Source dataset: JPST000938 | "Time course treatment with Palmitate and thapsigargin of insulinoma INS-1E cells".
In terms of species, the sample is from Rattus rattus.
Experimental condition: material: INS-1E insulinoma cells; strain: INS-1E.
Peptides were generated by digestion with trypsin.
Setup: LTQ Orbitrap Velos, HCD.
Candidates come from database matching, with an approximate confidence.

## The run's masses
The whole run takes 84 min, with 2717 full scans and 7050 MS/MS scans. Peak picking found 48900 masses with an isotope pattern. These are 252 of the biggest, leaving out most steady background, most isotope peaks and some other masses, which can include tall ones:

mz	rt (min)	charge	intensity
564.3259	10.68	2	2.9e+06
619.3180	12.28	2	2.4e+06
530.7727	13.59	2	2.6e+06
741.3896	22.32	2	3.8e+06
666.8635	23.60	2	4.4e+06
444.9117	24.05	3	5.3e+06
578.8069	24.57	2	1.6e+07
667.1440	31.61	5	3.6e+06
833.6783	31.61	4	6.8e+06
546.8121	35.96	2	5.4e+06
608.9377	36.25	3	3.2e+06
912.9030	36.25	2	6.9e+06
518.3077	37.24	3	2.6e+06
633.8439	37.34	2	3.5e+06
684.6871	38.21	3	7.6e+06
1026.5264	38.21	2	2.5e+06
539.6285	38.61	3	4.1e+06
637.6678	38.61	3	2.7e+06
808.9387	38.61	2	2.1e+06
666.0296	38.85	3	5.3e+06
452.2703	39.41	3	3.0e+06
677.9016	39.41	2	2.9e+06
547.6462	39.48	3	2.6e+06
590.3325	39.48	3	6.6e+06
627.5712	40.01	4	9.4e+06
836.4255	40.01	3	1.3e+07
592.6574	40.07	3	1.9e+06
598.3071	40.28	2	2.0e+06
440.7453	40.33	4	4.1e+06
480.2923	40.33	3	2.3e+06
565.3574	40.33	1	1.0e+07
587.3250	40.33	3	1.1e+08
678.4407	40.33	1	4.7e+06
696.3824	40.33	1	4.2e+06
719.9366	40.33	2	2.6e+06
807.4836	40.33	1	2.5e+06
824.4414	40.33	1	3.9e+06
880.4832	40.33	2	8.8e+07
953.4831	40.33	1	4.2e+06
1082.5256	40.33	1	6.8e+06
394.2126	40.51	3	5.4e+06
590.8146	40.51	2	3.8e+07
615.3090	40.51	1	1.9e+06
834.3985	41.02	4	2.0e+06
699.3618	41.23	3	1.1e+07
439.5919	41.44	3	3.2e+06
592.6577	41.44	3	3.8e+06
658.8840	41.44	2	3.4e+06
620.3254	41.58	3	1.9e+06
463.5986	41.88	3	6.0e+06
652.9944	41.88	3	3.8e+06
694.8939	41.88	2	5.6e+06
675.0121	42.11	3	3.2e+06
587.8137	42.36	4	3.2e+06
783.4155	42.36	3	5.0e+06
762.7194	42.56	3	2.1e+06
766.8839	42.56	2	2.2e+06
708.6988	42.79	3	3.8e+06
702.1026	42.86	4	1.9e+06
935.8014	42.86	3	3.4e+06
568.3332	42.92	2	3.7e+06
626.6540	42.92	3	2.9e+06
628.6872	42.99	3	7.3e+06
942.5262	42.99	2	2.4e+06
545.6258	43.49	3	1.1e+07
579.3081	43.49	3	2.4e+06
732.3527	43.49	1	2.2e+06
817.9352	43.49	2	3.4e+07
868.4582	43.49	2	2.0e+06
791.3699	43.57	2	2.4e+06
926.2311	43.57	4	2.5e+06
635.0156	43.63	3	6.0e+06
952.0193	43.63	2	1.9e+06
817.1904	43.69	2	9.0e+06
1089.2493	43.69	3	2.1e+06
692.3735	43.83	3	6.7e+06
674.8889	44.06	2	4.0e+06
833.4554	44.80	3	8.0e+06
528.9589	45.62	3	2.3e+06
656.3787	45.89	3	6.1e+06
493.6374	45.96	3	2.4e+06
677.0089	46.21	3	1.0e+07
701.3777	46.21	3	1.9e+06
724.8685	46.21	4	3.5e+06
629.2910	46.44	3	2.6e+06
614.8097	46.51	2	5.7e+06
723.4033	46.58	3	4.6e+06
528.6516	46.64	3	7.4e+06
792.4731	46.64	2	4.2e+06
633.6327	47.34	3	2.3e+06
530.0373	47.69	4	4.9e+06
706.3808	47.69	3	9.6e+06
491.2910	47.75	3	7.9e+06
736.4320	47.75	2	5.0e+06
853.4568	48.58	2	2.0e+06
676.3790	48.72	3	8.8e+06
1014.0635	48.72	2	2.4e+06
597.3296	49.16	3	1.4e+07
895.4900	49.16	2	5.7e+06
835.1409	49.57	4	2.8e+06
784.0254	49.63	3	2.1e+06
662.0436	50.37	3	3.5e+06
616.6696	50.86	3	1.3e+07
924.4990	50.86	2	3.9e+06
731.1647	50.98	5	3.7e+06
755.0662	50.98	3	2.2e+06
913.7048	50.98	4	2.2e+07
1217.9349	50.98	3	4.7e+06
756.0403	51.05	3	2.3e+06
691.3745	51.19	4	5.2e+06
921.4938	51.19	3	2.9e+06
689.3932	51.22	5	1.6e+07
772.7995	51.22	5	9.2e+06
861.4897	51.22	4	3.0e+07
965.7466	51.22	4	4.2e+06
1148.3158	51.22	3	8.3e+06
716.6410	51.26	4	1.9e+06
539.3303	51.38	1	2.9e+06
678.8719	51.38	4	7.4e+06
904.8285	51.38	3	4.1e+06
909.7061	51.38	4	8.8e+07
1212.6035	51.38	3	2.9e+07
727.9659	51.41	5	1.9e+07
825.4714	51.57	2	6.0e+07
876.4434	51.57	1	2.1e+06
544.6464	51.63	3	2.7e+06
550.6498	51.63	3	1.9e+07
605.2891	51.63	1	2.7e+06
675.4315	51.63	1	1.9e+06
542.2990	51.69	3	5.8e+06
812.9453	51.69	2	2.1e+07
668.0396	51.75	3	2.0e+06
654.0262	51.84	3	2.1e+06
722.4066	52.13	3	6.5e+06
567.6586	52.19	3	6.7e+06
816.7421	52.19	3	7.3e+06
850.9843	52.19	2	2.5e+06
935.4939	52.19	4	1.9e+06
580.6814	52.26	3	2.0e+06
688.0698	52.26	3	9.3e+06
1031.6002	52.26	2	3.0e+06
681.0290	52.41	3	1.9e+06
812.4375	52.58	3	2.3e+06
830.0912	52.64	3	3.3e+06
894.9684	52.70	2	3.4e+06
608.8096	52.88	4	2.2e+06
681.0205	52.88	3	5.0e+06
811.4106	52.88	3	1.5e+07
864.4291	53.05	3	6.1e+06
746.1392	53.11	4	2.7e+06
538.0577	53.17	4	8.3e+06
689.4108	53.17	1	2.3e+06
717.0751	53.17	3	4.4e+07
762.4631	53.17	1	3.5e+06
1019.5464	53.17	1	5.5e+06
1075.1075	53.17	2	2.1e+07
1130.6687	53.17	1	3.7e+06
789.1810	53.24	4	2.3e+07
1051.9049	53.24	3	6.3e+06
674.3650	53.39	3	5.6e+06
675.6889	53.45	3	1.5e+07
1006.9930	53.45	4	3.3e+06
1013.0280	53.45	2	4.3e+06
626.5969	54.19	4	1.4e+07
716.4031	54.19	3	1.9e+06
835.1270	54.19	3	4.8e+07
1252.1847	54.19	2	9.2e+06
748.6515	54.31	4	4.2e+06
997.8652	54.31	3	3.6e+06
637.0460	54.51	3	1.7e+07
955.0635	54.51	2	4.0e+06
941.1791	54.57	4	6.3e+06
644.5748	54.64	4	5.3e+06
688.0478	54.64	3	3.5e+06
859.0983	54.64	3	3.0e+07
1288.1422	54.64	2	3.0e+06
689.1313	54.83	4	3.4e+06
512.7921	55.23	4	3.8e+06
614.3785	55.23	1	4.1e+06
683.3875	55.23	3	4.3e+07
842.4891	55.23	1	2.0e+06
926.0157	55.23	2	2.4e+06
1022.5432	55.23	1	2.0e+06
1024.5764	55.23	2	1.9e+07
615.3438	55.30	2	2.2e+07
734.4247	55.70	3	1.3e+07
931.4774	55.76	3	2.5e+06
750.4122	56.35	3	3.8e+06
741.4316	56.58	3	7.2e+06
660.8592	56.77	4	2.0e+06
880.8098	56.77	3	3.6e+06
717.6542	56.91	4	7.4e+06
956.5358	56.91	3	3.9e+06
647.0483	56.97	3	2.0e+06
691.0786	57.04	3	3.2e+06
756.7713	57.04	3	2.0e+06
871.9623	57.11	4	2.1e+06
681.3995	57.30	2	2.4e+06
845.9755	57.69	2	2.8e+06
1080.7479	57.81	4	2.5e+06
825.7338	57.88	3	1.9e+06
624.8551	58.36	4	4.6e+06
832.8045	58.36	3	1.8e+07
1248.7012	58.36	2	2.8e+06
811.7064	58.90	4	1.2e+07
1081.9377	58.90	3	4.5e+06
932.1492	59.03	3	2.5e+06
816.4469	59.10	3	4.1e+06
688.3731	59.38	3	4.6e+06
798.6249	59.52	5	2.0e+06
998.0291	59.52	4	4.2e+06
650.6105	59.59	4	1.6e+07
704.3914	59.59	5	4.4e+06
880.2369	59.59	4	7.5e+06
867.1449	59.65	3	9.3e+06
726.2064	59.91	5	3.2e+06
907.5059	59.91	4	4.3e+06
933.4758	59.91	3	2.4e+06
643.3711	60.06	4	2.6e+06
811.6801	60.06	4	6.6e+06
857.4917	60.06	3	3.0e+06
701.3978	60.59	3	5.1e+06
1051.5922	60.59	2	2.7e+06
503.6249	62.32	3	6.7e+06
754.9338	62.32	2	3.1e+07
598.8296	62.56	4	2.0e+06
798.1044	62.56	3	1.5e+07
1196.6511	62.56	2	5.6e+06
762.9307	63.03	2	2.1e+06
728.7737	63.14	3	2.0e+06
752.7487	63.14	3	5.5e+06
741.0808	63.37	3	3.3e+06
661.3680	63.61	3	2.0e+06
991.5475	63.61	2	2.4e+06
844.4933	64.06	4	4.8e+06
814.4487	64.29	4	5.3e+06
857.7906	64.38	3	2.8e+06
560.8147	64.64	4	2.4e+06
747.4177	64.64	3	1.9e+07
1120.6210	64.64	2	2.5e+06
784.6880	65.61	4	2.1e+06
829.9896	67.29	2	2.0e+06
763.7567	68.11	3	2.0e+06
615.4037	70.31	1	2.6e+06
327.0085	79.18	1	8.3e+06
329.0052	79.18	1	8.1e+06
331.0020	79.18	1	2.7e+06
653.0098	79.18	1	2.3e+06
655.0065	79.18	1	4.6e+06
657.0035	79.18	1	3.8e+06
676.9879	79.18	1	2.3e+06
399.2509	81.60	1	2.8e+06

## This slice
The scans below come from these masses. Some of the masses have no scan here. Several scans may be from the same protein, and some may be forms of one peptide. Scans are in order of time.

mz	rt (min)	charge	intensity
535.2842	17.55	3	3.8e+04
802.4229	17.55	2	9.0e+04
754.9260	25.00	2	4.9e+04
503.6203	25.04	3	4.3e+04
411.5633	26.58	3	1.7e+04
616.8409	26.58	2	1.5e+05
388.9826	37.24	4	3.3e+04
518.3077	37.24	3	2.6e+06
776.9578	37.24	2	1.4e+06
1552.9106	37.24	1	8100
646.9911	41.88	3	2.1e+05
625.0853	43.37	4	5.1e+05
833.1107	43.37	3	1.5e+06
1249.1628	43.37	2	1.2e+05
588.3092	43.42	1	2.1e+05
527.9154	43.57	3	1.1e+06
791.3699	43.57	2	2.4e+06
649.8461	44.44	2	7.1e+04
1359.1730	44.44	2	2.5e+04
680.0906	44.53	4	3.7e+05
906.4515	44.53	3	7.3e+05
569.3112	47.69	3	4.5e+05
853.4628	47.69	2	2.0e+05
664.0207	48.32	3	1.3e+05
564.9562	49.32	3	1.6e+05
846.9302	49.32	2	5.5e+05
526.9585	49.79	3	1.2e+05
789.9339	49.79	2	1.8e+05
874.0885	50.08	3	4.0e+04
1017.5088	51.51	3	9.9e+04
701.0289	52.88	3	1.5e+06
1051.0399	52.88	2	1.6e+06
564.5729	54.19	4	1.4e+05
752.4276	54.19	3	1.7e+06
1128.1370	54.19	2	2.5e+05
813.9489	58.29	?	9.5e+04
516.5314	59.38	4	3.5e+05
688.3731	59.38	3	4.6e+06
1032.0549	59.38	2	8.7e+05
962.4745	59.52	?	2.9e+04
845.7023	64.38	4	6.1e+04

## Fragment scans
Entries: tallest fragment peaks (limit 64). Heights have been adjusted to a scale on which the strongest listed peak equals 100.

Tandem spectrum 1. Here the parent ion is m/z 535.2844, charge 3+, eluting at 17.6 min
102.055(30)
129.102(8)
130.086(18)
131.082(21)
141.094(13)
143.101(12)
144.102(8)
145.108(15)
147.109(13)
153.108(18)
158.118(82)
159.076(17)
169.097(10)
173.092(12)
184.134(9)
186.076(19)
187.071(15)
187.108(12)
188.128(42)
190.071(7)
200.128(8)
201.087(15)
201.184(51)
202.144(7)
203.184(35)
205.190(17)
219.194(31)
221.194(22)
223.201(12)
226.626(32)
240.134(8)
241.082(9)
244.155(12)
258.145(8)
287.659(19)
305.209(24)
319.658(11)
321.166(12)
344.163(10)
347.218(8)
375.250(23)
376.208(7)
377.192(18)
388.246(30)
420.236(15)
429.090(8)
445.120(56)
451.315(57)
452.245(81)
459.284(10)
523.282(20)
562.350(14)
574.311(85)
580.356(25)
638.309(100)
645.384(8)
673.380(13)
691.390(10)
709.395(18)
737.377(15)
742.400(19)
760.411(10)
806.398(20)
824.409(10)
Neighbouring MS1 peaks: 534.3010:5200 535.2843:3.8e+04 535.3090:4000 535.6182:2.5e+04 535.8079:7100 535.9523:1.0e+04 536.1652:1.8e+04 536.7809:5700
ID: [+304.2054]-M[+15.9949]ADVSAEEK[+304.2054] [99%]
Fragment assignments: [(102.055, "imm. E"), (240.134, "int. VSA-18"), (258.145, "int. VSA"), (305.209, "cleaved tag"), (451.315, "y1"), (452.245, "b1"), (459.284, "b2-64"), (523.282, "b2"), (562.350, "y2-18"), (574.311, "b3-64"), (580.356, "y2"), (638.309, "b3"), (673.380, "b4-64"), (691.390, "y3-18"), (709.395, "y3"), (737.377, "b4"), (760.411, "b5-64"), (806.398, "b5-18"), (824.409, "b5")]

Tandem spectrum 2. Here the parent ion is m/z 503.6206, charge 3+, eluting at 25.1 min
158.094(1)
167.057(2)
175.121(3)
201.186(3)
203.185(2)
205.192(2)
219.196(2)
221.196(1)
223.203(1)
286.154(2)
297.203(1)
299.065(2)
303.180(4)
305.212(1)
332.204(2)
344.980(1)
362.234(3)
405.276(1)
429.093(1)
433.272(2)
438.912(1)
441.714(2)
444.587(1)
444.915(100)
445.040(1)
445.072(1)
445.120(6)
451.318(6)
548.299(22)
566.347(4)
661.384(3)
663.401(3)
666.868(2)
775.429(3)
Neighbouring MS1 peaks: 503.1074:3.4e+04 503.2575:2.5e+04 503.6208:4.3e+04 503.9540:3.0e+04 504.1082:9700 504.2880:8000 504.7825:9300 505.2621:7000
ID: [+304.2054]-GADINAPDK[+304.2054] [99%]
Fragment assignments: [(305.212, "cleaved tag"), (332.204, "y3^2"), (362.234, "b1"), (405.276, "a2"), (433.272, "b2"), (451.318, "y1"), (548.299, "b3"), (566.347, "y2"), (661.384, "b4"), (663.401, "y3"), (775.429, "b5")]

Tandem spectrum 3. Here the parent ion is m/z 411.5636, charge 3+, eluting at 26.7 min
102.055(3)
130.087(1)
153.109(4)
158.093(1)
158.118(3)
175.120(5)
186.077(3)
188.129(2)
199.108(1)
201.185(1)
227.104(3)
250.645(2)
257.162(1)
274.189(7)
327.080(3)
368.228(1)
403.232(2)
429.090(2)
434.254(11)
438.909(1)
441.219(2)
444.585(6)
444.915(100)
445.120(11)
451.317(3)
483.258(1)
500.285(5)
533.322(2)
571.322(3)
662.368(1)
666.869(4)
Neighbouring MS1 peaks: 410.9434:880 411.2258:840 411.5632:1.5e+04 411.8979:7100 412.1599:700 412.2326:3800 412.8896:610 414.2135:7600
ID: [+304.2054]-EVEAPEVR [98%]
Fragment assignments: [(102.055, "imm. E"), (158.093, "y1-17"), (175.120, "y1"), (250.645, "y4^2"), (257.162, "y2-17"), (274.189, "y2"), (403.232, "y3"), (434.254, "b1"), (483.258, "y4-17"), (500.285, "y4"), (533.322, "b2"), (571.322, "y5"), (662.368, "b3")]

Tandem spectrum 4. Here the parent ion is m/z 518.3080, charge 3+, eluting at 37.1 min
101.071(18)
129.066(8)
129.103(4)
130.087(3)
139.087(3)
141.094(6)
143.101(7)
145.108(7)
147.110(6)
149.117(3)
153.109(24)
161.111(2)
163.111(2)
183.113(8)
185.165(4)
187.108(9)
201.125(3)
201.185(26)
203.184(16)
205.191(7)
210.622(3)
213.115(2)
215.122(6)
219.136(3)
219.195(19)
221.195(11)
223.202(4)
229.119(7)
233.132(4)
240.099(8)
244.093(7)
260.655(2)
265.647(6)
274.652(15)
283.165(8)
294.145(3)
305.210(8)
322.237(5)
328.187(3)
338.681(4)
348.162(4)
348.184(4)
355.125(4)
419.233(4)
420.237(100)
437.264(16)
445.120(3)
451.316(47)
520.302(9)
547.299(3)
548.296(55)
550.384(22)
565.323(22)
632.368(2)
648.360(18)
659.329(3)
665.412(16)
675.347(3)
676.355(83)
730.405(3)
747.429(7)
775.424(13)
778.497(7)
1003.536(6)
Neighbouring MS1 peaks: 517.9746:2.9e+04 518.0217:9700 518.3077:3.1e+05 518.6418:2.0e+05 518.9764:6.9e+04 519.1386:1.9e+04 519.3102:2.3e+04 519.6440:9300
ID: [+304.2054]-DQQVLDVK[+304.2054] [99%]
Fragment assignments: [(101.071, "imm. Q"), (201.125, "int. LD-28"), (229.119, "int. LD"), (305.210, "cleaved tag"), (328.187, "int. VLD"), (420.237, "b1"), (451.316, "y1"), (520.302, "a2"), (548.296, "b2"), (550.384, "y2"), (648.360, "a3"), (659.329, "b3-17"), (665.412, "y3"), (676.355, "b3"), (747.429, "a4"), (775.424, "b4"), (778.497, "y4"), (1003.536, "b6")]

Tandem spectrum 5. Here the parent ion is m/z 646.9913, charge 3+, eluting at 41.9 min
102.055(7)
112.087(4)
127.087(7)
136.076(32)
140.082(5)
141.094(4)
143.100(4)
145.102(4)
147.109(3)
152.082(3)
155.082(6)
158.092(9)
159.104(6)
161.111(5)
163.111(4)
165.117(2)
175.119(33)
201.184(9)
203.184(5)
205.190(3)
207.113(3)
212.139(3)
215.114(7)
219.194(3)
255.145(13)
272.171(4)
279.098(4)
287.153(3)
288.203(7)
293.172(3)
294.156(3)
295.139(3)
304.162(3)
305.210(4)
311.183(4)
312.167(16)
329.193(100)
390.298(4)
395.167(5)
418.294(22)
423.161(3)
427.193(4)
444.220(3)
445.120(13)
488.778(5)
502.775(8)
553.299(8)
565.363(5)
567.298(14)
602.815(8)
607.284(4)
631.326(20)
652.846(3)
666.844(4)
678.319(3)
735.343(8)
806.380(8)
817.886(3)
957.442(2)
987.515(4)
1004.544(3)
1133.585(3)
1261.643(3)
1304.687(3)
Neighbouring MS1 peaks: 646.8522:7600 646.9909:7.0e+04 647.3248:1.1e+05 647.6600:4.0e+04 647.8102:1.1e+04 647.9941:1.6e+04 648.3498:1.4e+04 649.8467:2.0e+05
ID: [+304.2054]-IFRD[-18.0106]GEEAGAYDGPR [65%]; [+304.2054]-IFRDGE[-18.0106]EAGAYDGPR [20%]
These differ only in where the modification sits.
Fragment assignments for the first candidate: [(102.055, "imm. E"), (112.087, "imm. R-17"), (127.087, "int. GP-28"), (136.076, "imm. Y"), (155.082, "int. GP"), (158.092, "y1-17"), (175.119, "y1"), (255.145, "y2-17"), (272.171, "y2"), (279.098, "int. YD"), (295.139, "y5-18^2"), (305.210, "cleaved tag"), (311.183, "y3-18"), (312.167, "y3-17"), (329.193, "y3"), (390.298, "a1"), (418.294, "b1"), (427.193, "y4-17"), (444.220, "y4"), (502.775, "b6^2"), (565.363, "b2"), (567.298, "b7^2"), (602.815, "b8^2"), (607.284, "y5"), (631.326, "b9^2"), (666.844, "b10^2"), (678.319, "y6"), (735.343, "y7"), (806.380, "y8"), (987.515, "b6-17"), (1004.544, "b6"), (1133.585, "b7"), (1261.643, "b9")]

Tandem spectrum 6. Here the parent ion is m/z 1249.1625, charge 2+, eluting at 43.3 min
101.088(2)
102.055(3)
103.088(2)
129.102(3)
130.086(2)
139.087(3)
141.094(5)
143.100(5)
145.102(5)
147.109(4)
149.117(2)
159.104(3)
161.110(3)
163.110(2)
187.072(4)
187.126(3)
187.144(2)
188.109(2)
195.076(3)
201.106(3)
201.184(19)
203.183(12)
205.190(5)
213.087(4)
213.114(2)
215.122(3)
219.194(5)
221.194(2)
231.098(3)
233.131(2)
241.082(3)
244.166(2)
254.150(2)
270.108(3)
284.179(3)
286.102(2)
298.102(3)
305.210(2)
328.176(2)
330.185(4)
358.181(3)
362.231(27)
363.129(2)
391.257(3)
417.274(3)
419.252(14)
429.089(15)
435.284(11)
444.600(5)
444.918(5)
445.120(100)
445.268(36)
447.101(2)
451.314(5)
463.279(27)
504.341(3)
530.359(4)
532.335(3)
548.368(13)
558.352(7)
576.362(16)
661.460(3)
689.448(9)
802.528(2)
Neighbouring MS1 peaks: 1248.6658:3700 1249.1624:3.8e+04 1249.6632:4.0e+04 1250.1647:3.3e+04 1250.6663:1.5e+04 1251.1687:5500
ID: [+304.2054]-GTILISSEEGETEANNPK[+304.2054] [90%]
Fragment assignments: [(102.055, "imm. E"), (305.210, "cleaved tag"), (362.231, "b1"), (435.284, "a2"), (445.268, "b2-18"), (451.314, "y1"), (463.279, "b2"), (530.359, "y2-18"), (548.368, "y2"), (558.352, "b3-18"), (576.362, "b3"), (661.460, "a4"), (689.448, "b4"), (802.528, "b5")]

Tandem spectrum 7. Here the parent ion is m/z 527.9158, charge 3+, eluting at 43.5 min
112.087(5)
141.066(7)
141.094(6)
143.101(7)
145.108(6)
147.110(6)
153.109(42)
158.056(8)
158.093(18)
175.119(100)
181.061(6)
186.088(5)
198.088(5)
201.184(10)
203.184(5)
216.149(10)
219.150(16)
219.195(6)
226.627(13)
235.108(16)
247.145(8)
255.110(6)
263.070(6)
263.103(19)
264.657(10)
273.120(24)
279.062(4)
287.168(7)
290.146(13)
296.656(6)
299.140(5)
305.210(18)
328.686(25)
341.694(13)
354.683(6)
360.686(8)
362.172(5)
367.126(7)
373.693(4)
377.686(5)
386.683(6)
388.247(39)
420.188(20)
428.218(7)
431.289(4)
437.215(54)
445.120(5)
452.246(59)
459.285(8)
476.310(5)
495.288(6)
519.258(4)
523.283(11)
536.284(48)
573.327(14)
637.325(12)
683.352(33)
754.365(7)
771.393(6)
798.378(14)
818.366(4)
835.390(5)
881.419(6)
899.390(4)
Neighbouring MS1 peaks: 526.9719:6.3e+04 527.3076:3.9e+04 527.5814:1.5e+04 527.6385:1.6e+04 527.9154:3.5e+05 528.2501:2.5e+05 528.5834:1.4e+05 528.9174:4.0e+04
ID: [+304.2054]-M[+15.9949]ANM[+15.9949]DFVFDR [99%]
Fragment assignments: [(112.087, "imm. R-17"), (158.093, "y1-17"), (175.119, "y1"), (186.088, "int. AN"), (219.150, "int. FV-28"), (235.108, "int. DF-28"), (247.145, "int. FV"), (263.070, "int. M[+15.9949]D"), (263.103, "int. DF"), (273.120, "y2-17"), (290.146, "y2"), (305.210, "cleaved tag"), (362.172, "int. DFV"), (420.188, "y3-17"), (437.215, "y3"), (452.246, "b1"), (459.285, "b2-64"), (495.288, "a2"), (519.258, "y4-17"), (523.283, "b2"), (536.284, "y4"), (573.327, "b3-64"), (637.325, "b3"), (683.352, "y5"), (798.378, "y6"), (835.390, "b5-64"), (881.419, "y7-64"), (899.390, "b5")]

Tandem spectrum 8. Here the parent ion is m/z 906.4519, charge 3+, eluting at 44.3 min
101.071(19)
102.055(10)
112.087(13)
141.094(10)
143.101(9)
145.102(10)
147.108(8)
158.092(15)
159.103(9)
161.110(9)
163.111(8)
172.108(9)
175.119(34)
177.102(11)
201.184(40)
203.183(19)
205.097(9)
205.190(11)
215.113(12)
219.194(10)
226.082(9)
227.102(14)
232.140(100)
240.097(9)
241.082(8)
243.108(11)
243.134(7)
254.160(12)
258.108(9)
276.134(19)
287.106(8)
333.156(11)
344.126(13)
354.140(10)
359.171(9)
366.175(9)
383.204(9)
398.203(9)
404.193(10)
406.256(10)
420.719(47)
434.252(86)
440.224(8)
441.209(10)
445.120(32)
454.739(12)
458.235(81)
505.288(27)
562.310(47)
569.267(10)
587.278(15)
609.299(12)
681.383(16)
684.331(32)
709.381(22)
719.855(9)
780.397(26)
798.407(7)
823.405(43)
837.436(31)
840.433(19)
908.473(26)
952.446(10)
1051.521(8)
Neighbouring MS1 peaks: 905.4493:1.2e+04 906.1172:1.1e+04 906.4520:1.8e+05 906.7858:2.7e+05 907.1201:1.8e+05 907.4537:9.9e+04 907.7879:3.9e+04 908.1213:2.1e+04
ID: [+304.2054]-EAGFQALEEQNQVEPREPEGR [99%]
Fragment assignments: [(101.071, "imm. Q"), (102.055, "imm. E"), (112.087, "imm. R-17"), (158.092, "y1-17"), (175.119, "y1"), (177.102, "int. GF-28"), (205.097, "int. GF"), (215.113, "y2-17"), (227.102, "int. EP"), (232.140, "y2"), (240.097, "int. EQ-18"), (243.108, "int. QN"), (243.134, "int. LE"), (254.160, "int. PR"), (258.108, "int. EQ"), (276.134, "int. FQ"), (333.156, "int. GFQ"), (383.204, "int. EPR"), (404.193, "int. AGFQ"), (406.256, "a1"), (420.719, "y7^2"), (434.252, "b1"), (440.224, "y4-18"), (441.209, "y4-17"), (458.235, "y4"), (505.288, "b2"), (562.310, "b3"), (569.267, "y5-18"), (587.278, "y5"), (609.299, "int. PREPE"), (681.383, "a4"), (709.381, "b4"), (719.855, "y12^2"), (823.405, "y7-17"), (837.436, "b5"), (840.433, "y7"), (908.473, "b6"), (952.446, "y8-17"), (1051.521, "y9-17")]

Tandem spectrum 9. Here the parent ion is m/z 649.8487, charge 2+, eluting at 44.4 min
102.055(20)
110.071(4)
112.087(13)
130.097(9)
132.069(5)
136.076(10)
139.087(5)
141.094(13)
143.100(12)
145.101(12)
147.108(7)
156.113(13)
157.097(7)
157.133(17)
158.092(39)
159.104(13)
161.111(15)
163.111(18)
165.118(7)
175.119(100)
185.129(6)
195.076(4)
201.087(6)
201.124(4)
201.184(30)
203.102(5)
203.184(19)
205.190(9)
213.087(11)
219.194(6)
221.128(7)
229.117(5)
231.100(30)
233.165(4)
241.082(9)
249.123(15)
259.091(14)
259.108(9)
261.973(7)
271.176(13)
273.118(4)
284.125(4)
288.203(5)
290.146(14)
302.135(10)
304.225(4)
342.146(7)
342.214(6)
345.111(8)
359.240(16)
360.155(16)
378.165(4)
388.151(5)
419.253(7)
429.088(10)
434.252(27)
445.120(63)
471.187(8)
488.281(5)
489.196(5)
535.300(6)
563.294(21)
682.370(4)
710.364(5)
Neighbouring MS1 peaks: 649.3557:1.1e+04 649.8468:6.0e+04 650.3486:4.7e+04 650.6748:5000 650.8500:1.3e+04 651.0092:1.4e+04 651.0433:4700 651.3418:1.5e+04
ID: [+304.2054]-EEFTEALR [99%]
Fragment assignments: [(102.055, "imm. E"), (112.087, "imm. R-17"), (158.092, "y1-17"), (175.119, "y1"), (271.176, "y2-17"), (284.125, "int. TEA-18"), (288.203, "y2"), (302.135, "int. TEA"), (342.214, "y3-17"), (359.240, "y3"), (360.155, "int. EFT-18"), (378.165, "int. EFT"), (434.252, "b1"), (488.281, "y4"), (535.300, "a2"), (563.294, "b2"), (682.370, "a3"), (710.364, "b3")]

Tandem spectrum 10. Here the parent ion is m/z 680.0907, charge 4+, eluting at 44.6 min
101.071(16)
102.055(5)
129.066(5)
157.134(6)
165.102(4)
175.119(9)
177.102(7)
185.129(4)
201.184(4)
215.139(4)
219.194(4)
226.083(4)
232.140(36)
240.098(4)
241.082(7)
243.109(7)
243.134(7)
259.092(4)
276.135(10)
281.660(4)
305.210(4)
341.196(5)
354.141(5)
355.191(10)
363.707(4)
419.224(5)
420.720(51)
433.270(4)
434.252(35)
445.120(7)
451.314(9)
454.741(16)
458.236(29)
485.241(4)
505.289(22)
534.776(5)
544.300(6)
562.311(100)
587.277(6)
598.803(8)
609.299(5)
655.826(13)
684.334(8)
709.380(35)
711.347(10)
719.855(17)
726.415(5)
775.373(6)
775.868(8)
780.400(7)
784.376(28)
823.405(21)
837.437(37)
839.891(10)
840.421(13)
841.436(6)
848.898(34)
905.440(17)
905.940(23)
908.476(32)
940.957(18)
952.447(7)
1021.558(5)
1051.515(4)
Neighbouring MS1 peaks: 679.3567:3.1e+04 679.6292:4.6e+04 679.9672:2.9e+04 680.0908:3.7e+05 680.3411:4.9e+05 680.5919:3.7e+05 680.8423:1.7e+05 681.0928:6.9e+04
The same neutral mass as scan 8, in a different charge state and at about the same time. Recurring here: that scan's b5, b6, y1, y2, y4, y5, y7^2 and y12^2.
ID: [+304.2054]-EAGFQALEEQNQVEPREPEGR [99%]
Fragment assignments: [(101.071, "imm. Q"), (102.055, "imm. E"), (129.066, "int. AG"), (157.134, "int. AL-28"), (175.119, "y1"), (185.129, "int. AL"), (215.139, "int. LE-28"), (232.140, "y2"), (241.082, "int. EE-18"), (243.109, "int. QN"), (243.134, "int. LE"), (259.092, "int. EE"), (276.135, "int. FQ"), (305.210, "cleaved tag"), (420.720, "y7^2"), (434.252, "b1"), (458.236, "y4"), (485.241, "y8^2"), (505.289, "b2"), (534.776, "y9^2"), (544.300, "b3-18"), (562.311, "b3"), (587.277, "y5"), (598.803, "y10^2"), (609.299, "int. PREPE"), (655.826, "y11^2"), (709.380, "b4"), (711.347, "y12-17^2"), (719.855, "y12^2"), (775.373, "y13-18^2"), (775.868, "y13-17^2"), (784.376, "y13^2"), (823.405, "y7-17"), (837.437, "b5"), (839.891, "y14-18^2"), (848.898, "y14^2"), (905.440, "y15^2"), (905.940, "y15^2 13C"), (908.476, "b6"), (940.957, "y16^2"), (952.447, "y8-17"), (1021.558, "b7"), (1051.515, "y9-17")]

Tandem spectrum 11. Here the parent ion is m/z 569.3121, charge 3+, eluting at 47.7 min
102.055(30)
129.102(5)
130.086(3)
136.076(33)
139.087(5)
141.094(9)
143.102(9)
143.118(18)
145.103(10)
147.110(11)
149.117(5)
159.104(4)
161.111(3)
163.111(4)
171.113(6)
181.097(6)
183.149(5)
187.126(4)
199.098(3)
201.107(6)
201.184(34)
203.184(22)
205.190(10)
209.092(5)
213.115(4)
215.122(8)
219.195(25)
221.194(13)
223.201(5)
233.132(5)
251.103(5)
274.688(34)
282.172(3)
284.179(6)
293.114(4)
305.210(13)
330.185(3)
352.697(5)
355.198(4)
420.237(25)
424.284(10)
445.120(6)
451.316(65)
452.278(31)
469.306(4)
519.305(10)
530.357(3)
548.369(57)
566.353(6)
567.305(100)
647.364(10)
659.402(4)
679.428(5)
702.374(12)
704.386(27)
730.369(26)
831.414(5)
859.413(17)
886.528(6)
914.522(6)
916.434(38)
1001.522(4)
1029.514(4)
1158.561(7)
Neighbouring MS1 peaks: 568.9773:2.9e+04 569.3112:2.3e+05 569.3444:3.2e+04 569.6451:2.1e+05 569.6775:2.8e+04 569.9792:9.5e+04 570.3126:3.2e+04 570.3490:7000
ID: [+304.2054]-FDYEGLEPK[+304.2054] [98%]
Fragment assignments: [(102.055, "imm. E"), (136.076, "imm. Y"), (143.118, "int. GL-28"), (171.113, "int. GL"), (274.688, "y2^2"), (293.114, "int. YE"), (305.210, "cleaved tag"), (424.284, "a1"), (451.316, "y1"), (452.278, "b1"), (530.357, "y2-18"), (548.369, "y2"), (567.305, "b2"), (659.402, "y3-18"), (702.374, "a3"), (730.369, "b3"), (831.414, "a4"), (859.413, "b4"), (916.434, "b5"), (1001.522, "a6"), (1029.514, "b6"), (1158.561, "b7")]

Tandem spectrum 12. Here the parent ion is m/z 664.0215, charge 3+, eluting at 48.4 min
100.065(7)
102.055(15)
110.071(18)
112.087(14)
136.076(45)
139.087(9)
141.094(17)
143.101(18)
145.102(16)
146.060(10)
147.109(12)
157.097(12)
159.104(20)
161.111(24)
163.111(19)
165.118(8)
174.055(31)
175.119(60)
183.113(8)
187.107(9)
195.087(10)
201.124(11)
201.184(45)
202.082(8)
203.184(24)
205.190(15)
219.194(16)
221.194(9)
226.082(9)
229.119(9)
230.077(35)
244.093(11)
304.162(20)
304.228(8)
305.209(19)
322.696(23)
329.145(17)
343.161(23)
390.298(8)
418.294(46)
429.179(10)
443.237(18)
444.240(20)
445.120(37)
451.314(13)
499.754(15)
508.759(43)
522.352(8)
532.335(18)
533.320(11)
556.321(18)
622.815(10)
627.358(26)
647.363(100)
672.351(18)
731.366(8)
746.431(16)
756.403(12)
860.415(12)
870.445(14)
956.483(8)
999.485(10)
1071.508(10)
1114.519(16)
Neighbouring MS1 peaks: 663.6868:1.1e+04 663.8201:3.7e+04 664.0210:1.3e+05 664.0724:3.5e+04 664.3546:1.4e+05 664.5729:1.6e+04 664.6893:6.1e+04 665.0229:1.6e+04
ID: [+304.2054]-INDVLDENEALRER [99%]
Fragment assignments: [(102.055, "imm. E"), (112.087, "imm. R-17"), (175.119, "y1"), (201.124, "int. LD-28"), (202.082, "int. ND-28"), (226.082, "int. EN-18"), (229.119, "int. LD"), (230.077, "int. ND"), (244.093, "int. EN"), (304.162, "y2"), (305.209, "cleaved tag"), (322.696, "y5^2"), (329.145, "int. NDV"), (390.298, "a1"), (418.294, "b1"), (443.237, "y3-17"), (444.240, "y7^2"), (499.754, "y8-18^2"), (508.759, "y8^2"), (532.335, "b2"), (556.321, "y4-17"), (622.815, "y10^2"), (627.358, "y5-17"), (647.363, "b3"), (672.351, "y11^2"), (746.431, "b4"), (756.403, "y6-17"), (870.445, "y7-17"), (999.485, "y8-17"), (1114.519, "y9-17")]

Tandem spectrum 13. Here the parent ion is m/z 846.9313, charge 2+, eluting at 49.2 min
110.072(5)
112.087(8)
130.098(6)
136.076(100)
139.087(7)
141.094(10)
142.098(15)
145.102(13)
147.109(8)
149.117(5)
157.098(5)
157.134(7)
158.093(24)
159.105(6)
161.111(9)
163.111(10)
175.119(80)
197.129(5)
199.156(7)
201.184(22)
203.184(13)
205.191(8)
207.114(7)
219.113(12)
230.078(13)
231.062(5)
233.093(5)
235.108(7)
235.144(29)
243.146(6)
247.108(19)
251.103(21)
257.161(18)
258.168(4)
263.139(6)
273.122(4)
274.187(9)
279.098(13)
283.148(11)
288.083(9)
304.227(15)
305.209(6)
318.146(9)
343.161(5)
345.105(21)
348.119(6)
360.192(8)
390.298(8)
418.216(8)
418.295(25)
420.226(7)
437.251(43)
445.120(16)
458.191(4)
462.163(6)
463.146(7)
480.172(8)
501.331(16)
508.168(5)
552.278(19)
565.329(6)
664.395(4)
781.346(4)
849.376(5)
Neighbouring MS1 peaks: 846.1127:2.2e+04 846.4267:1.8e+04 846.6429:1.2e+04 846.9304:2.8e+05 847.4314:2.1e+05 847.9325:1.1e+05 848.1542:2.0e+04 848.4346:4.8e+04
ID: [+304.2054]-LM[+15.9949]YAIGGDDYVR [99%]
Fragment assignments: [(112.087, "imm. R-17"), (136.076, "imm. Y"), (158.093, "y1-17"), (175.119, "y1"), (207.114, "int. YA-28"), (230.078, "int. GGD"), (231.062, "int. DD"), (235.108, "int. YA"), (235.144, "int. YV-28"), (251.103, "int. DY-28"), (257.161, "y2-17"), (258.168, "y2-17 13C"), (263.139, "int. YV"), (274.187, "y2"), (279.098, "int. DY"), (288.083, "int. GDD"), (305.209, "cleaved tag"), (343.161, "int. IGGD"), (345.105, "int. GGDD"), (390.298, "a1"), (418.295, "b1"), (420.226, "y3-17"), (437.251, "y3"), (501.331, "b2-64"), (552.278, "y4"), (565.329, "b2"), (664.395, "b3-64"), (781.346, "y7")]

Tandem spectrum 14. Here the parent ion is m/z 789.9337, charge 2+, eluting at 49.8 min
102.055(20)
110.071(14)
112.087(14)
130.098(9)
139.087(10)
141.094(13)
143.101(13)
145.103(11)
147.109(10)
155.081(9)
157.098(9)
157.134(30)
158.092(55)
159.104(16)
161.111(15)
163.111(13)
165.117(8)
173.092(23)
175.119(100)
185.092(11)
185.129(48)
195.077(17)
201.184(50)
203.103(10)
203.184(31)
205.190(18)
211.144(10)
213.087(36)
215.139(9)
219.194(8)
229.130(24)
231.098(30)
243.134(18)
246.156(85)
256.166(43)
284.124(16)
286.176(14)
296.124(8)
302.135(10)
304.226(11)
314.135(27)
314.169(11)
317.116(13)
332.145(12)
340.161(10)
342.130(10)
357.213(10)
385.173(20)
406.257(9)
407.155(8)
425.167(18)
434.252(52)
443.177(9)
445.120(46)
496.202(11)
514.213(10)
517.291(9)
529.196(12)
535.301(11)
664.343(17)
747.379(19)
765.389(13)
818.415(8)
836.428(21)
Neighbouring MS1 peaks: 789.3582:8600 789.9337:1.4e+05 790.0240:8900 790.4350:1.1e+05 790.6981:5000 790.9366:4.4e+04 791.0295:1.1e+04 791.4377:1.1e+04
ID: [+304.2054]-ETETALAALEAR [99%]
Fragment assignments: [(102.055, "imm. E"), (112.087, "imm. R-17"), (158.092, "y1-17"), (175.119, "y1"), (229.130, "y2-17"), (246.156, "y2"), (256.166, "int. ALA"), (284.124, "int. ETA-18"), (286.176, "int. TAL"), (302.135, "int. ETA"), (314.135, "int. TET-18"), (314.169, "int. ALE"), (332.145, "int. TET"), (357.213, "int. TALA"), (406.257, "a1"), (434.252, "b1"), (517.291, "b2-18"), (535.301, "b2"), (664.343, "b3"), (747.379, "b4-18"), (765.389, "b4"), (818.415, "b5-18"), (836.428, "b5")]

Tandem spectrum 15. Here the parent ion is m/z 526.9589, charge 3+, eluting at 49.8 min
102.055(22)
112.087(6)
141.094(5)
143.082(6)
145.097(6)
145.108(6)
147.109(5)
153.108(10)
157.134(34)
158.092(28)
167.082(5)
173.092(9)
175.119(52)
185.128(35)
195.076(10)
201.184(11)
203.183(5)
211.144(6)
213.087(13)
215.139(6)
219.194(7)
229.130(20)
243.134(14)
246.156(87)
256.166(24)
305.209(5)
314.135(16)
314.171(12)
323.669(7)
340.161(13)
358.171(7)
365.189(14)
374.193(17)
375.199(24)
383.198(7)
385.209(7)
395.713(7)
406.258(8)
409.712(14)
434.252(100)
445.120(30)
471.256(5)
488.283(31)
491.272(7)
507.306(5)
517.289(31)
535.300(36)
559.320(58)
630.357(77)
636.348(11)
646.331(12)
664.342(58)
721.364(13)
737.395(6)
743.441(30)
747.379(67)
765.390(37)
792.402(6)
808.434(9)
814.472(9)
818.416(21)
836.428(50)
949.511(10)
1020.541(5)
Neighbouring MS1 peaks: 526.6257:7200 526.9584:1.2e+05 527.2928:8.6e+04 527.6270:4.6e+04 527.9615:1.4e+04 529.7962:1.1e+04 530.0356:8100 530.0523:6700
The same neutral mass as scan 14, in a different charge state and at about the same time. The peaks in common include that scan's b1, b2, b3, b4, b5, y1 and y2.
ID: [+304.2054]-ETETALAALEAR [99%]
Fragment assignments: [(102.055, "imm. E"), (112.087, "imm. R-17"), (143.082, "int. AA"), (145.097, "int. TA-28"), (157.134, "int. AL-28"), (158.092, "y1-17"), (173.092, "int. TA"), (175.119, "y1"), (185.128, "int. AL"), (215.139, "int. LE-28"), (229.130, "y2-17"), (243.134, "int. LE"), (246.156, "y2"), (256.166, "int. ALA"), (305.209, "cleaved tag"), (314.171, "int. ALE"), (358.171, "y3-17"), (375.199, "y3"), (385.209, "int. AALE"), (406.258, "a1"), (434.252, "b1"), (471.256, "y4-17"), (488.283, "y4"), (507.306, "a2"), (517.289, "b2-18"), (535.300, "b2"), (559.320, "y5"), (630.357, "y6"), (636.348, "a3"), (646.331, "b3-18"), (664.342, "b3"), (737.395, "a4"), (743.441, "y7"), (747.379, "b4-18"), (765.390, "b4"), (808.434, "a5"), (814.472, "y8"), (818.416, "b5-18"), (836.428, "b5"), (949.511, "b6"), (1020.541, "b7")]

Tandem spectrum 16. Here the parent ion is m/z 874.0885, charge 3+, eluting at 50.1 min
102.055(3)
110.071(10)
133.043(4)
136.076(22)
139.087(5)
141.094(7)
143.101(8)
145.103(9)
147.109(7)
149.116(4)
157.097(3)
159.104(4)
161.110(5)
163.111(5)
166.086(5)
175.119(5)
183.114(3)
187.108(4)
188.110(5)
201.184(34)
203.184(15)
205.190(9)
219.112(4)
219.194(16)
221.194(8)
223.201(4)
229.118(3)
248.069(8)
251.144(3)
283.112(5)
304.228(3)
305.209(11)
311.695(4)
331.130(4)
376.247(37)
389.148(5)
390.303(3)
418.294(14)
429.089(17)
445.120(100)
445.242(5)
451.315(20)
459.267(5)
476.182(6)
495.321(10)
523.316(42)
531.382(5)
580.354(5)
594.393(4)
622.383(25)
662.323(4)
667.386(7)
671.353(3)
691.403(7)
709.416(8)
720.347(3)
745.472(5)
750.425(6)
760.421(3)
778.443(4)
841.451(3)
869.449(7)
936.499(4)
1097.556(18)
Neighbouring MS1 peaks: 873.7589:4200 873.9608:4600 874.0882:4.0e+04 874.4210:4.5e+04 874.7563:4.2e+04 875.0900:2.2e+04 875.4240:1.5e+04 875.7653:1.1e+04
ID: [+304.2054]-AFVSC[+57.0215]LDVM[+15.9949]YNGEM[+15.9949]SEK[+304.2054] [99%]
Fragment assignments: [(102.055, "imm. E"), (133.043, "imm. C(cam)"), (136.076, "imm. Y"), (305.209, "cleaved tag"), (376.247, "b1"), (389.148, "int. C[+57.0215]LD"), (451.315, "y1"), (476.182, "int. SC[+57.0215]LD"), (495.321, "a2"), (523.316, "b2"), (580.354, "y2"), (594.393, "a3"), (622.383, "b3"), (667.386, "y3"), (691.403, "b4-18"), (709.416, "b4"), (750.425, "y4-64"), (841.451, "a5"), (869.449, "b5"), (936.499, "y6-64"), (1097.556, "b7")]

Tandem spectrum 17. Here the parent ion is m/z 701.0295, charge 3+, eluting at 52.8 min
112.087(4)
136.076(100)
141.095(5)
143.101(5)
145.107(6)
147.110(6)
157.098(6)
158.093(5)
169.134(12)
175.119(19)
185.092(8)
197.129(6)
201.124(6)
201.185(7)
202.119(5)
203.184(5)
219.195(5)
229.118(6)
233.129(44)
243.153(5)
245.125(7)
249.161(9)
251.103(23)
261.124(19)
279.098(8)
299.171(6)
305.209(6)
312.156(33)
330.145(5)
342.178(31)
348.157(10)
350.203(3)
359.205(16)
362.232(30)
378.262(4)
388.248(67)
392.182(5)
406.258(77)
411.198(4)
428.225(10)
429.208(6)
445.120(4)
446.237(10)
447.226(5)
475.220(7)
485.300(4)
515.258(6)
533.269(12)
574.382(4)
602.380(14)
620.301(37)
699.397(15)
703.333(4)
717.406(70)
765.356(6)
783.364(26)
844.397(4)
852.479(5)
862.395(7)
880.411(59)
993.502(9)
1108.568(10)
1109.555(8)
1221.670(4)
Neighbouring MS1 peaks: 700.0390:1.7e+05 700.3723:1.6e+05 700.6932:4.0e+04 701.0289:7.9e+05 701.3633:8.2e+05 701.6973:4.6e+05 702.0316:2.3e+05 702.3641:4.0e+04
ID: [+304.2054]-TPVDYIDLPYSSSPSR [99%]
Fragment assignments: [(112.087, "imm. R-17"), (136.076, "imm. Y"), (157.098, "int. SP-28"), (158.093, "y1-17"), (169.134, "int. PV-28"), (175.119, "y1"), (185.092, "int. SP"), (197.129, "int. PV"), (201.124, "int. ID-28"), (229.118, "int. ID"), (233.129, "int. PY-28"), (245.125, "y2-17"), (251.103, "int. YS"), (261.124, "int. PY"), (279.098, "int. DY"), (305.209, "cleaved tag"), (312.156, "int. PVD"), (330.145, "int. PYS-18"), (342.178, "y3-17"), (348.157, "int. PYS"), (359.205, "y3"), (378.262, "a1"), (392.182, "y7^2"), (406.258, "b1"), (428.225, "y4-18"), (429.208, "y4-17"), (446.237, "y4"), (475.220, "int. PVDY"), (485.300, "b2-18"), (515.258, "y5-18"), (533.269, "y5"), (574.382, "a3"), (602.380, "b3"), (620.301, "y6"), (699.397, "b4-18"), (703.333, "int. PVDYID"), (717.406, "b4"), (765.356, "y7-18"), (783.364, "y7"), (880.411, "y8"), (993.502, "y9"), (1221.670, "b8")]

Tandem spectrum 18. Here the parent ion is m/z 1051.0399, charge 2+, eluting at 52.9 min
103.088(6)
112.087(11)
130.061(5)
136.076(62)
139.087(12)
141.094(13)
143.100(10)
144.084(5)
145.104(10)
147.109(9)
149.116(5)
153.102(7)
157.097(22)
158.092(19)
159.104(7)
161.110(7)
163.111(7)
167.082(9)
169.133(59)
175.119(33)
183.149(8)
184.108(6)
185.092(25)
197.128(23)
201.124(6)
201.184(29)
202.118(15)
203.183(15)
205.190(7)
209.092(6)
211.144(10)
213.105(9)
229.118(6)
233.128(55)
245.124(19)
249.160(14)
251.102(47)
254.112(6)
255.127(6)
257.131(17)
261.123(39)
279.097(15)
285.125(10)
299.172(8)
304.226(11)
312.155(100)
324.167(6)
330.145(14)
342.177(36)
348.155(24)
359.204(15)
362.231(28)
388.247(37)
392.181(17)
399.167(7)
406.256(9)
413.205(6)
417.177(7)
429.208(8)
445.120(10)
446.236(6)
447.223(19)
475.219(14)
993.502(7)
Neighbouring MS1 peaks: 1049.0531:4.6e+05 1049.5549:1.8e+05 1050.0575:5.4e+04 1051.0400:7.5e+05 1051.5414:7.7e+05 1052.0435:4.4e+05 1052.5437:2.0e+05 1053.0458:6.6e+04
Same neutral mass as scan 17, at another charge and at about the same time. Shared peaks include scan 17's b1, y1, y3, y4 and y9.
ID: [+304.2054]-TPVDYIDLPYSSSPSR [90%]
Fragment assignments: [(112.087, "imm. R-17"), (136.076, "imm. Y"), (158.092, "y1-17"), (175.119, "y1"), (245.124, "y2-17"), (342.177, "y3-17"), (359.204, "y3"), (406.256, "b1"), (429.208, "y4-17"), (446.236, "y4"), (993.502, "y9")]

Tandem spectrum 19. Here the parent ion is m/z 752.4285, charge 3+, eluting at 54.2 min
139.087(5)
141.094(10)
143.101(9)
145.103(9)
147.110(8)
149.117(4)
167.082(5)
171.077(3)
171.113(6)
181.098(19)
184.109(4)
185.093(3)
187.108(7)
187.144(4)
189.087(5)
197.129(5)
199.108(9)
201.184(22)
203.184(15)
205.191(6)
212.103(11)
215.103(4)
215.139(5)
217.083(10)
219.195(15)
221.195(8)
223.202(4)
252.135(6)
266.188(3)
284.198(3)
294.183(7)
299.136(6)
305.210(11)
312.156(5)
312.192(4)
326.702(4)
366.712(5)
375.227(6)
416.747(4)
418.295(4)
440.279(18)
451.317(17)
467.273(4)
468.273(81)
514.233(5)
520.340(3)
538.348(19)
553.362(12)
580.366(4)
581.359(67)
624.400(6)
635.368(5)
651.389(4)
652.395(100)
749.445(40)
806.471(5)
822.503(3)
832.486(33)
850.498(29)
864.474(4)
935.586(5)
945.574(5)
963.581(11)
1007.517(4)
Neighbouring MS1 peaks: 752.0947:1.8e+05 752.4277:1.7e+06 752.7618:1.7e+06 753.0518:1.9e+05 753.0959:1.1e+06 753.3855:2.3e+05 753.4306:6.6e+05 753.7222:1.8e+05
ID: [+304.2054]-YIAPTILTDVDPNSK[+304.2054] [99%]
Fragment assignments: [(171.113, "int. PT-28"), (181.098, "int. PT-18"), (184.109, "int. PN-28"), (187.108, "int. DV-28"), (187.144, "int. TI-28"), (189.087, "int. TD-28"), (197.129, "int. TI-18"), (199.108, "int. PT"), (212.103, "int. PN"), (215.103, "int. DV"), (215.139, "int. TI"), (217.083, "int. TD"), (294.183, "int. PTI-18"), (299.136, "int. PNS"), (305.210, "cleaved tag"), (312.156, "int. VDP"), (312.192, "int. PTI"), (326.702, "y3^2"), (366.712, "y4-17^2"), (375.227, "y4^2"), (440.279, "a1"), (451.317, "y1"), (468.273, "b1"), (520.340, "y2-18"), (538.348, "y2"), (553.362, "a2"), (581.359, "b2"), (624.400, "a3"), (635.368, "y3-17"), (652.395, "b3"), (749.445, "b4"), (822.503, "a5"), (832.486, "b5-18"), (850.498, "b5"), (864.474, "y5"), (935.586, "a6"), (945.574, "b6-18"), (963.581, "b6")]

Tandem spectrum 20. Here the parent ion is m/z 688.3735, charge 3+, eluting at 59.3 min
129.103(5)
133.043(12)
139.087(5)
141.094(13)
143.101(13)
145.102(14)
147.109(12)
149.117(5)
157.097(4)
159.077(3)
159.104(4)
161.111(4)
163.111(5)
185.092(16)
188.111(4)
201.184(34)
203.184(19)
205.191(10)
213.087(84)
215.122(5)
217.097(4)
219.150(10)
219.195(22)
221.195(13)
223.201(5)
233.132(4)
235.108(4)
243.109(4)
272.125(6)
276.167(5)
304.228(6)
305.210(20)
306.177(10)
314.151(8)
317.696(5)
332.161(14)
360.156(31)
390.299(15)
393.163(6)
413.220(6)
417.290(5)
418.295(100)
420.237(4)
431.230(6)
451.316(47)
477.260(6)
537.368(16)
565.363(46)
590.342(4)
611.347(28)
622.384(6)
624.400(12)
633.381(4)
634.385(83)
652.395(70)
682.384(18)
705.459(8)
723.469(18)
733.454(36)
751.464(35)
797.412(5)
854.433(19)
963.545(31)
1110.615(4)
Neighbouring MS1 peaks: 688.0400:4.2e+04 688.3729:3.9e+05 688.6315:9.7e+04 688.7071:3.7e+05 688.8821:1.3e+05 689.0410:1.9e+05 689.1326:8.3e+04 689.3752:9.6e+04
ID: [+304.2054]-LFSVPDFVGDAC[+57.0215]K[+304.2054] [99%]
Fragment assignments: [(129.103, "int. VG-28"), (133.043, "imm. C(cam)"), (157.097, "int. VG"), (185.092, "int. PD-28"), (213.087, "int. PD"), (217.097, "int. FS-18"), (235.108, "int. FS"), (272.125, "int. VGD"), (305.210, "cleaved tag"), (306.177, "y2^2"), (360.156, "int. PDF"), (390.299, "a1"), (418.295, "b1"), (431.230, "int. FSVP"), (451.316, "y1"), (537.368, "a2"), (565.363, "b2"), (611.347, "y2"), (624.400, "a3"), (634.385, "b3-18"), (652.395, "b3"), (682.384, "y3"), (723.469, "a4"), (733.454, "b4-18"), (751.464, "b4"), (797.412, "y4"), (854.433, "y5"), (963.545, "b6"), (1110.615, "b7")]

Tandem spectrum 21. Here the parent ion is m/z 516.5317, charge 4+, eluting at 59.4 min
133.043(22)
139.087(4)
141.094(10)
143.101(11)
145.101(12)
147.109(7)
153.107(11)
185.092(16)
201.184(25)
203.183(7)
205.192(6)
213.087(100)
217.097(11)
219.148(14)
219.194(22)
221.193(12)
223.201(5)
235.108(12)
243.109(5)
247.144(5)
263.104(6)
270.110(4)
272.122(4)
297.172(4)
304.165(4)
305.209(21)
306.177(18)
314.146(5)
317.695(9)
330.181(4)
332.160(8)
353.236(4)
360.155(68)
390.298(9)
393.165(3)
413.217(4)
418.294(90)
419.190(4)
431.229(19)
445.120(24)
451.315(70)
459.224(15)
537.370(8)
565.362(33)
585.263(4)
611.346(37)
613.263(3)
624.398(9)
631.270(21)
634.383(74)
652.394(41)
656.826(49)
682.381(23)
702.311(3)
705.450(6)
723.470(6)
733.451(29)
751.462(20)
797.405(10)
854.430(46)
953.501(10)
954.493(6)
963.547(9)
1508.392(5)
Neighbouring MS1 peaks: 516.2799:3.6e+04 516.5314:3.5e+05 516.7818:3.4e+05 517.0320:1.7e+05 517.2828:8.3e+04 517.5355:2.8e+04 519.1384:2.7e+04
Same neutral mass as scan 20, in a different charge state and at about the same time. The peaks in common include scan 20's b4, b6, y1, y2, y2^2, y3, y4 and y5.
ID: [+304.2054]-LFSVPDFVGDAC[+57.0215]K[+304.2054] [99%]
Fragment assignments: [(133.043, "imm. C(cam)"), (185.092, "int. PD-28"), (213.087, "int. PD"), (217.097, "int. FS-18"), (219.148, "int. FV-28"), (235.108, "int. FS"), (247.144, "int. FV"), (263.104, "int. DF"), (272.122, "int. VGD"), (304.165, "int. FVG"), (305.209, "cleaved tag"), (306.177, "y2^2"), (360.155, "int. PDF"), (390.298, "a1"), (418.294, "b1"), (419.190, "int. DFVG"), (431.229, "int. FSVP"), (451.315, "y1"), (459.224, "int. VPDF"), (537.370, "a2"), (565.362, "b2"), (611.346, "y2"), (624.398, "a3"), (631.270, "int. PDFVGD"), (634.383, "b3-18"), (652.394, "b3"), (656.826, "y9^2"), (682.381, "y3"), (723.470, "a4"), (733.451, "b4-18"), (751.462, "b4"), (797.405, "y4"), (854.430, "y5"), (953.501, "y6"), (954.493, "y6 13C"), (963.547, "b6")]

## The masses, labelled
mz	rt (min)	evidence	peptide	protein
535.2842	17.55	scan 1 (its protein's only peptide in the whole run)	[+304.2054]-M[+15.9949]ADVSAEEK[+304.2054]	Ubac1 (rests on one peptide)
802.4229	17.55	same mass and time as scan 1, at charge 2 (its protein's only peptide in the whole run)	[+304.2054]-M[+15.9949]ADVSAEEK[+304.2054]	Ubac1 (rests on one peptide)
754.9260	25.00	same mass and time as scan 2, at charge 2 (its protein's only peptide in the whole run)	[+304.2054]-GADINAPDK[+304.2054]	Mtpn (rests on one peptide)
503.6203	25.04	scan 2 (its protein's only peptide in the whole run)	[+304.2054]-GADINAPDK[+304.2054]	Mtpn (rests on one peptide)
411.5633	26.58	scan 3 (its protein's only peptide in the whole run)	[+304.2054]-EVEAPEVR	Trappc14 (rests on one peptide)
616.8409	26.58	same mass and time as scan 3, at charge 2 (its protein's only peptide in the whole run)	[+304.2054]-EVEAPEVR	Trappc14 (rests on one peptide)
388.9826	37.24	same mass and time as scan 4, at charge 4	[+304.2054]-DQQVLDVK[+304.2054]	Uba2
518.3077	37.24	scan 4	[+304.2054]-DQQVLDVK[+304.2054]	Uba2
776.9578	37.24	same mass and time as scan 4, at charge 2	[+304.2054]-DQQVLDVK[+304.2054]	Uba2
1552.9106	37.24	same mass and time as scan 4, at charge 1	[+304.2054]-DQQVLDVK[+304.2054]	Uba2
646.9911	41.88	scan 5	[+304.2054]-IFRD[-18.0106]GEEAGAYDGPR (site uncertain)	Pdia3
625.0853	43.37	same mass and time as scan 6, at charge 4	[+304.2054]-GTILISSEEGETEANNPK[+304.2054]	Uba2
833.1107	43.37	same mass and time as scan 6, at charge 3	[+304.2054]-GTILISSEEGETEANNPK[+304.2054]	Uba2
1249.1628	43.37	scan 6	[+304.2054]-GTILISSEEGETEANNPK[+304.2054]	Uba2
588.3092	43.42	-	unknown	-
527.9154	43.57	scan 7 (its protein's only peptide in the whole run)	[+304.2054]-M[+15.9949]ANM[+15.9949]DFVFDR	Cmtr1 (rests on one peptide)
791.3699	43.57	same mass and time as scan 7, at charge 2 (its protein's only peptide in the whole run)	[+304.2054]-M[+15.9949]ANM[+15.9949]DFVFDR	Cmtr1 (rests on one peptide)
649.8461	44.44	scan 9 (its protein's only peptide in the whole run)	[+304.2054]-EEFTEALR	Tpp2 (rests on one peptide)
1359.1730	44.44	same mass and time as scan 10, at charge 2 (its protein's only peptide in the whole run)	[+304.2054]-EAGFQALEEQNQVEPREPEGR	Golim4 (rests on one peptide)
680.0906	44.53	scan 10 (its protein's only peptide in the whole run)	[+304.2054]-EAGFQALEEQNQVEPREPEGR	Golim4 (rests on one peptide)
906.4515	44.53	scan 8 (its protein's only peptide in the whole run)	[+304.2054]-EAGFQALEEQNQVEPREPEGR	Golim4 (rests on one peptide)
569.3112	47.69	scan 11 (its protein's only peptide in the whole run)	[+304.2054]-FDYEGLEPK[+304.2054]	Pgm5 (rests on one peptide)
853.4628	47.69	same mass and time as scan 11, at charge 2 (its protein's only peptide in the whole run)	[+304.2054]-FDYEGLEPK[+304.2054]	Pgm5 (rests on one peptide)
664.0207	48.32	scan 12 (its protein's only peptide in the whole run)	[+304.2054]-INDVLDENEALRER	Cep290 (rests on one peptide)
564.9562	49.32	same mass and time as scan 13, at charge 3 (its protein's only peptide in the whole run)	[+304.2054]-LM[+15.9949]YAIGGDDYVR	Pcyox1 (rests on one peptide)
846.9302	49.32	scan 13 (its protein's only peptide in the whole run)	[+304.2054]-LM[+15.9949]YAIGGDDYVR	Pcyox1 (rests on one peptide)
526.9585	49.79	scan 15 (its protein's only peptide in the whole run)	[+304.2054]-ETETALAALEAR	Cep170b (rests on one peptide)
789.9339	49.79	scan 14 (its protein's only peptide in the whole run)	[+304.2054]-ETETALAALEAR	Cep170b (rests on one peptide)
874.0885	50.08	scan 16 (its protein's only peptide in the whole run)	[+304.2054]-AFVSC[+57.0215]LDVM[+15.9949]YNGEM[+15.9949]SEK[+304.2054]	Tbc1d8 (rests on one peptide)
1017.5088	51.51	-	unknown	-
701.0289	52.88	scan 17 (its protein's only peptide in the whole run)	[+304.2054]-TPVDYIDLPYSSSPSR	RCG57450 (A6JH59) (rests on one peptide)
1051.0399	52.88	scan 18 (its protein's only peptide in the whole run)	[+304.2054]-TPVDYIDLPYSSSPSR	RCG57450 (A6JH59) (rests on one peptide)
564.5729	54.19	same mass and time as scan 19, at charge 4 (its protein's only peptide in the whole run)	[+304.2054]-YIAPTILTDVDPNSK[+304.2054]	Aldh3a2 (rests on one peptide)
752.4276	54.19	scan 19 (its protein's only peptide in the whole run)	[+304.2054]-YIAPTILTDVDPNSK[+304.2054]	Aldh3a2 (rests on one peptide)
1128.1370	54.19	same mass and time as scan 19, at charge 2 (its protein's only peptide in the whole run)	[+304.2054]-YIAPTILTDVDPNSK[+304.2054]	Aldh3a2 (rests on one peptide)
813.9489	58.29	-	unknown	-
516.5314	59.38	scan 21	[+304.2054]-LFSVPDFVGDAC[+57.0215]K[+304.2054]	Mvp
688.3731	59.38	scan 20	[+304.2054]-LFSVPDFVGDAC[+57.0215]K[+304.2054]	Mvp
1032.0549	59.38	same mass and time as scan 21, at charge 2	[+304.2054]-LFSVPDFVGDAC[+57.0215]K[+304.2054]	Mvp
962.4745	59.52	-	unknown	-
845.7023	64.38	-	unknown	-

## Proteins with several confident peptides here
- Scans 4 and 6: 2 peptides of SUMO-activating enzyme subunit 2 (Uba2, B1WC32, Rattus norvegicus). These scans cover residues 308-315 and 486-503 of its 639 residues.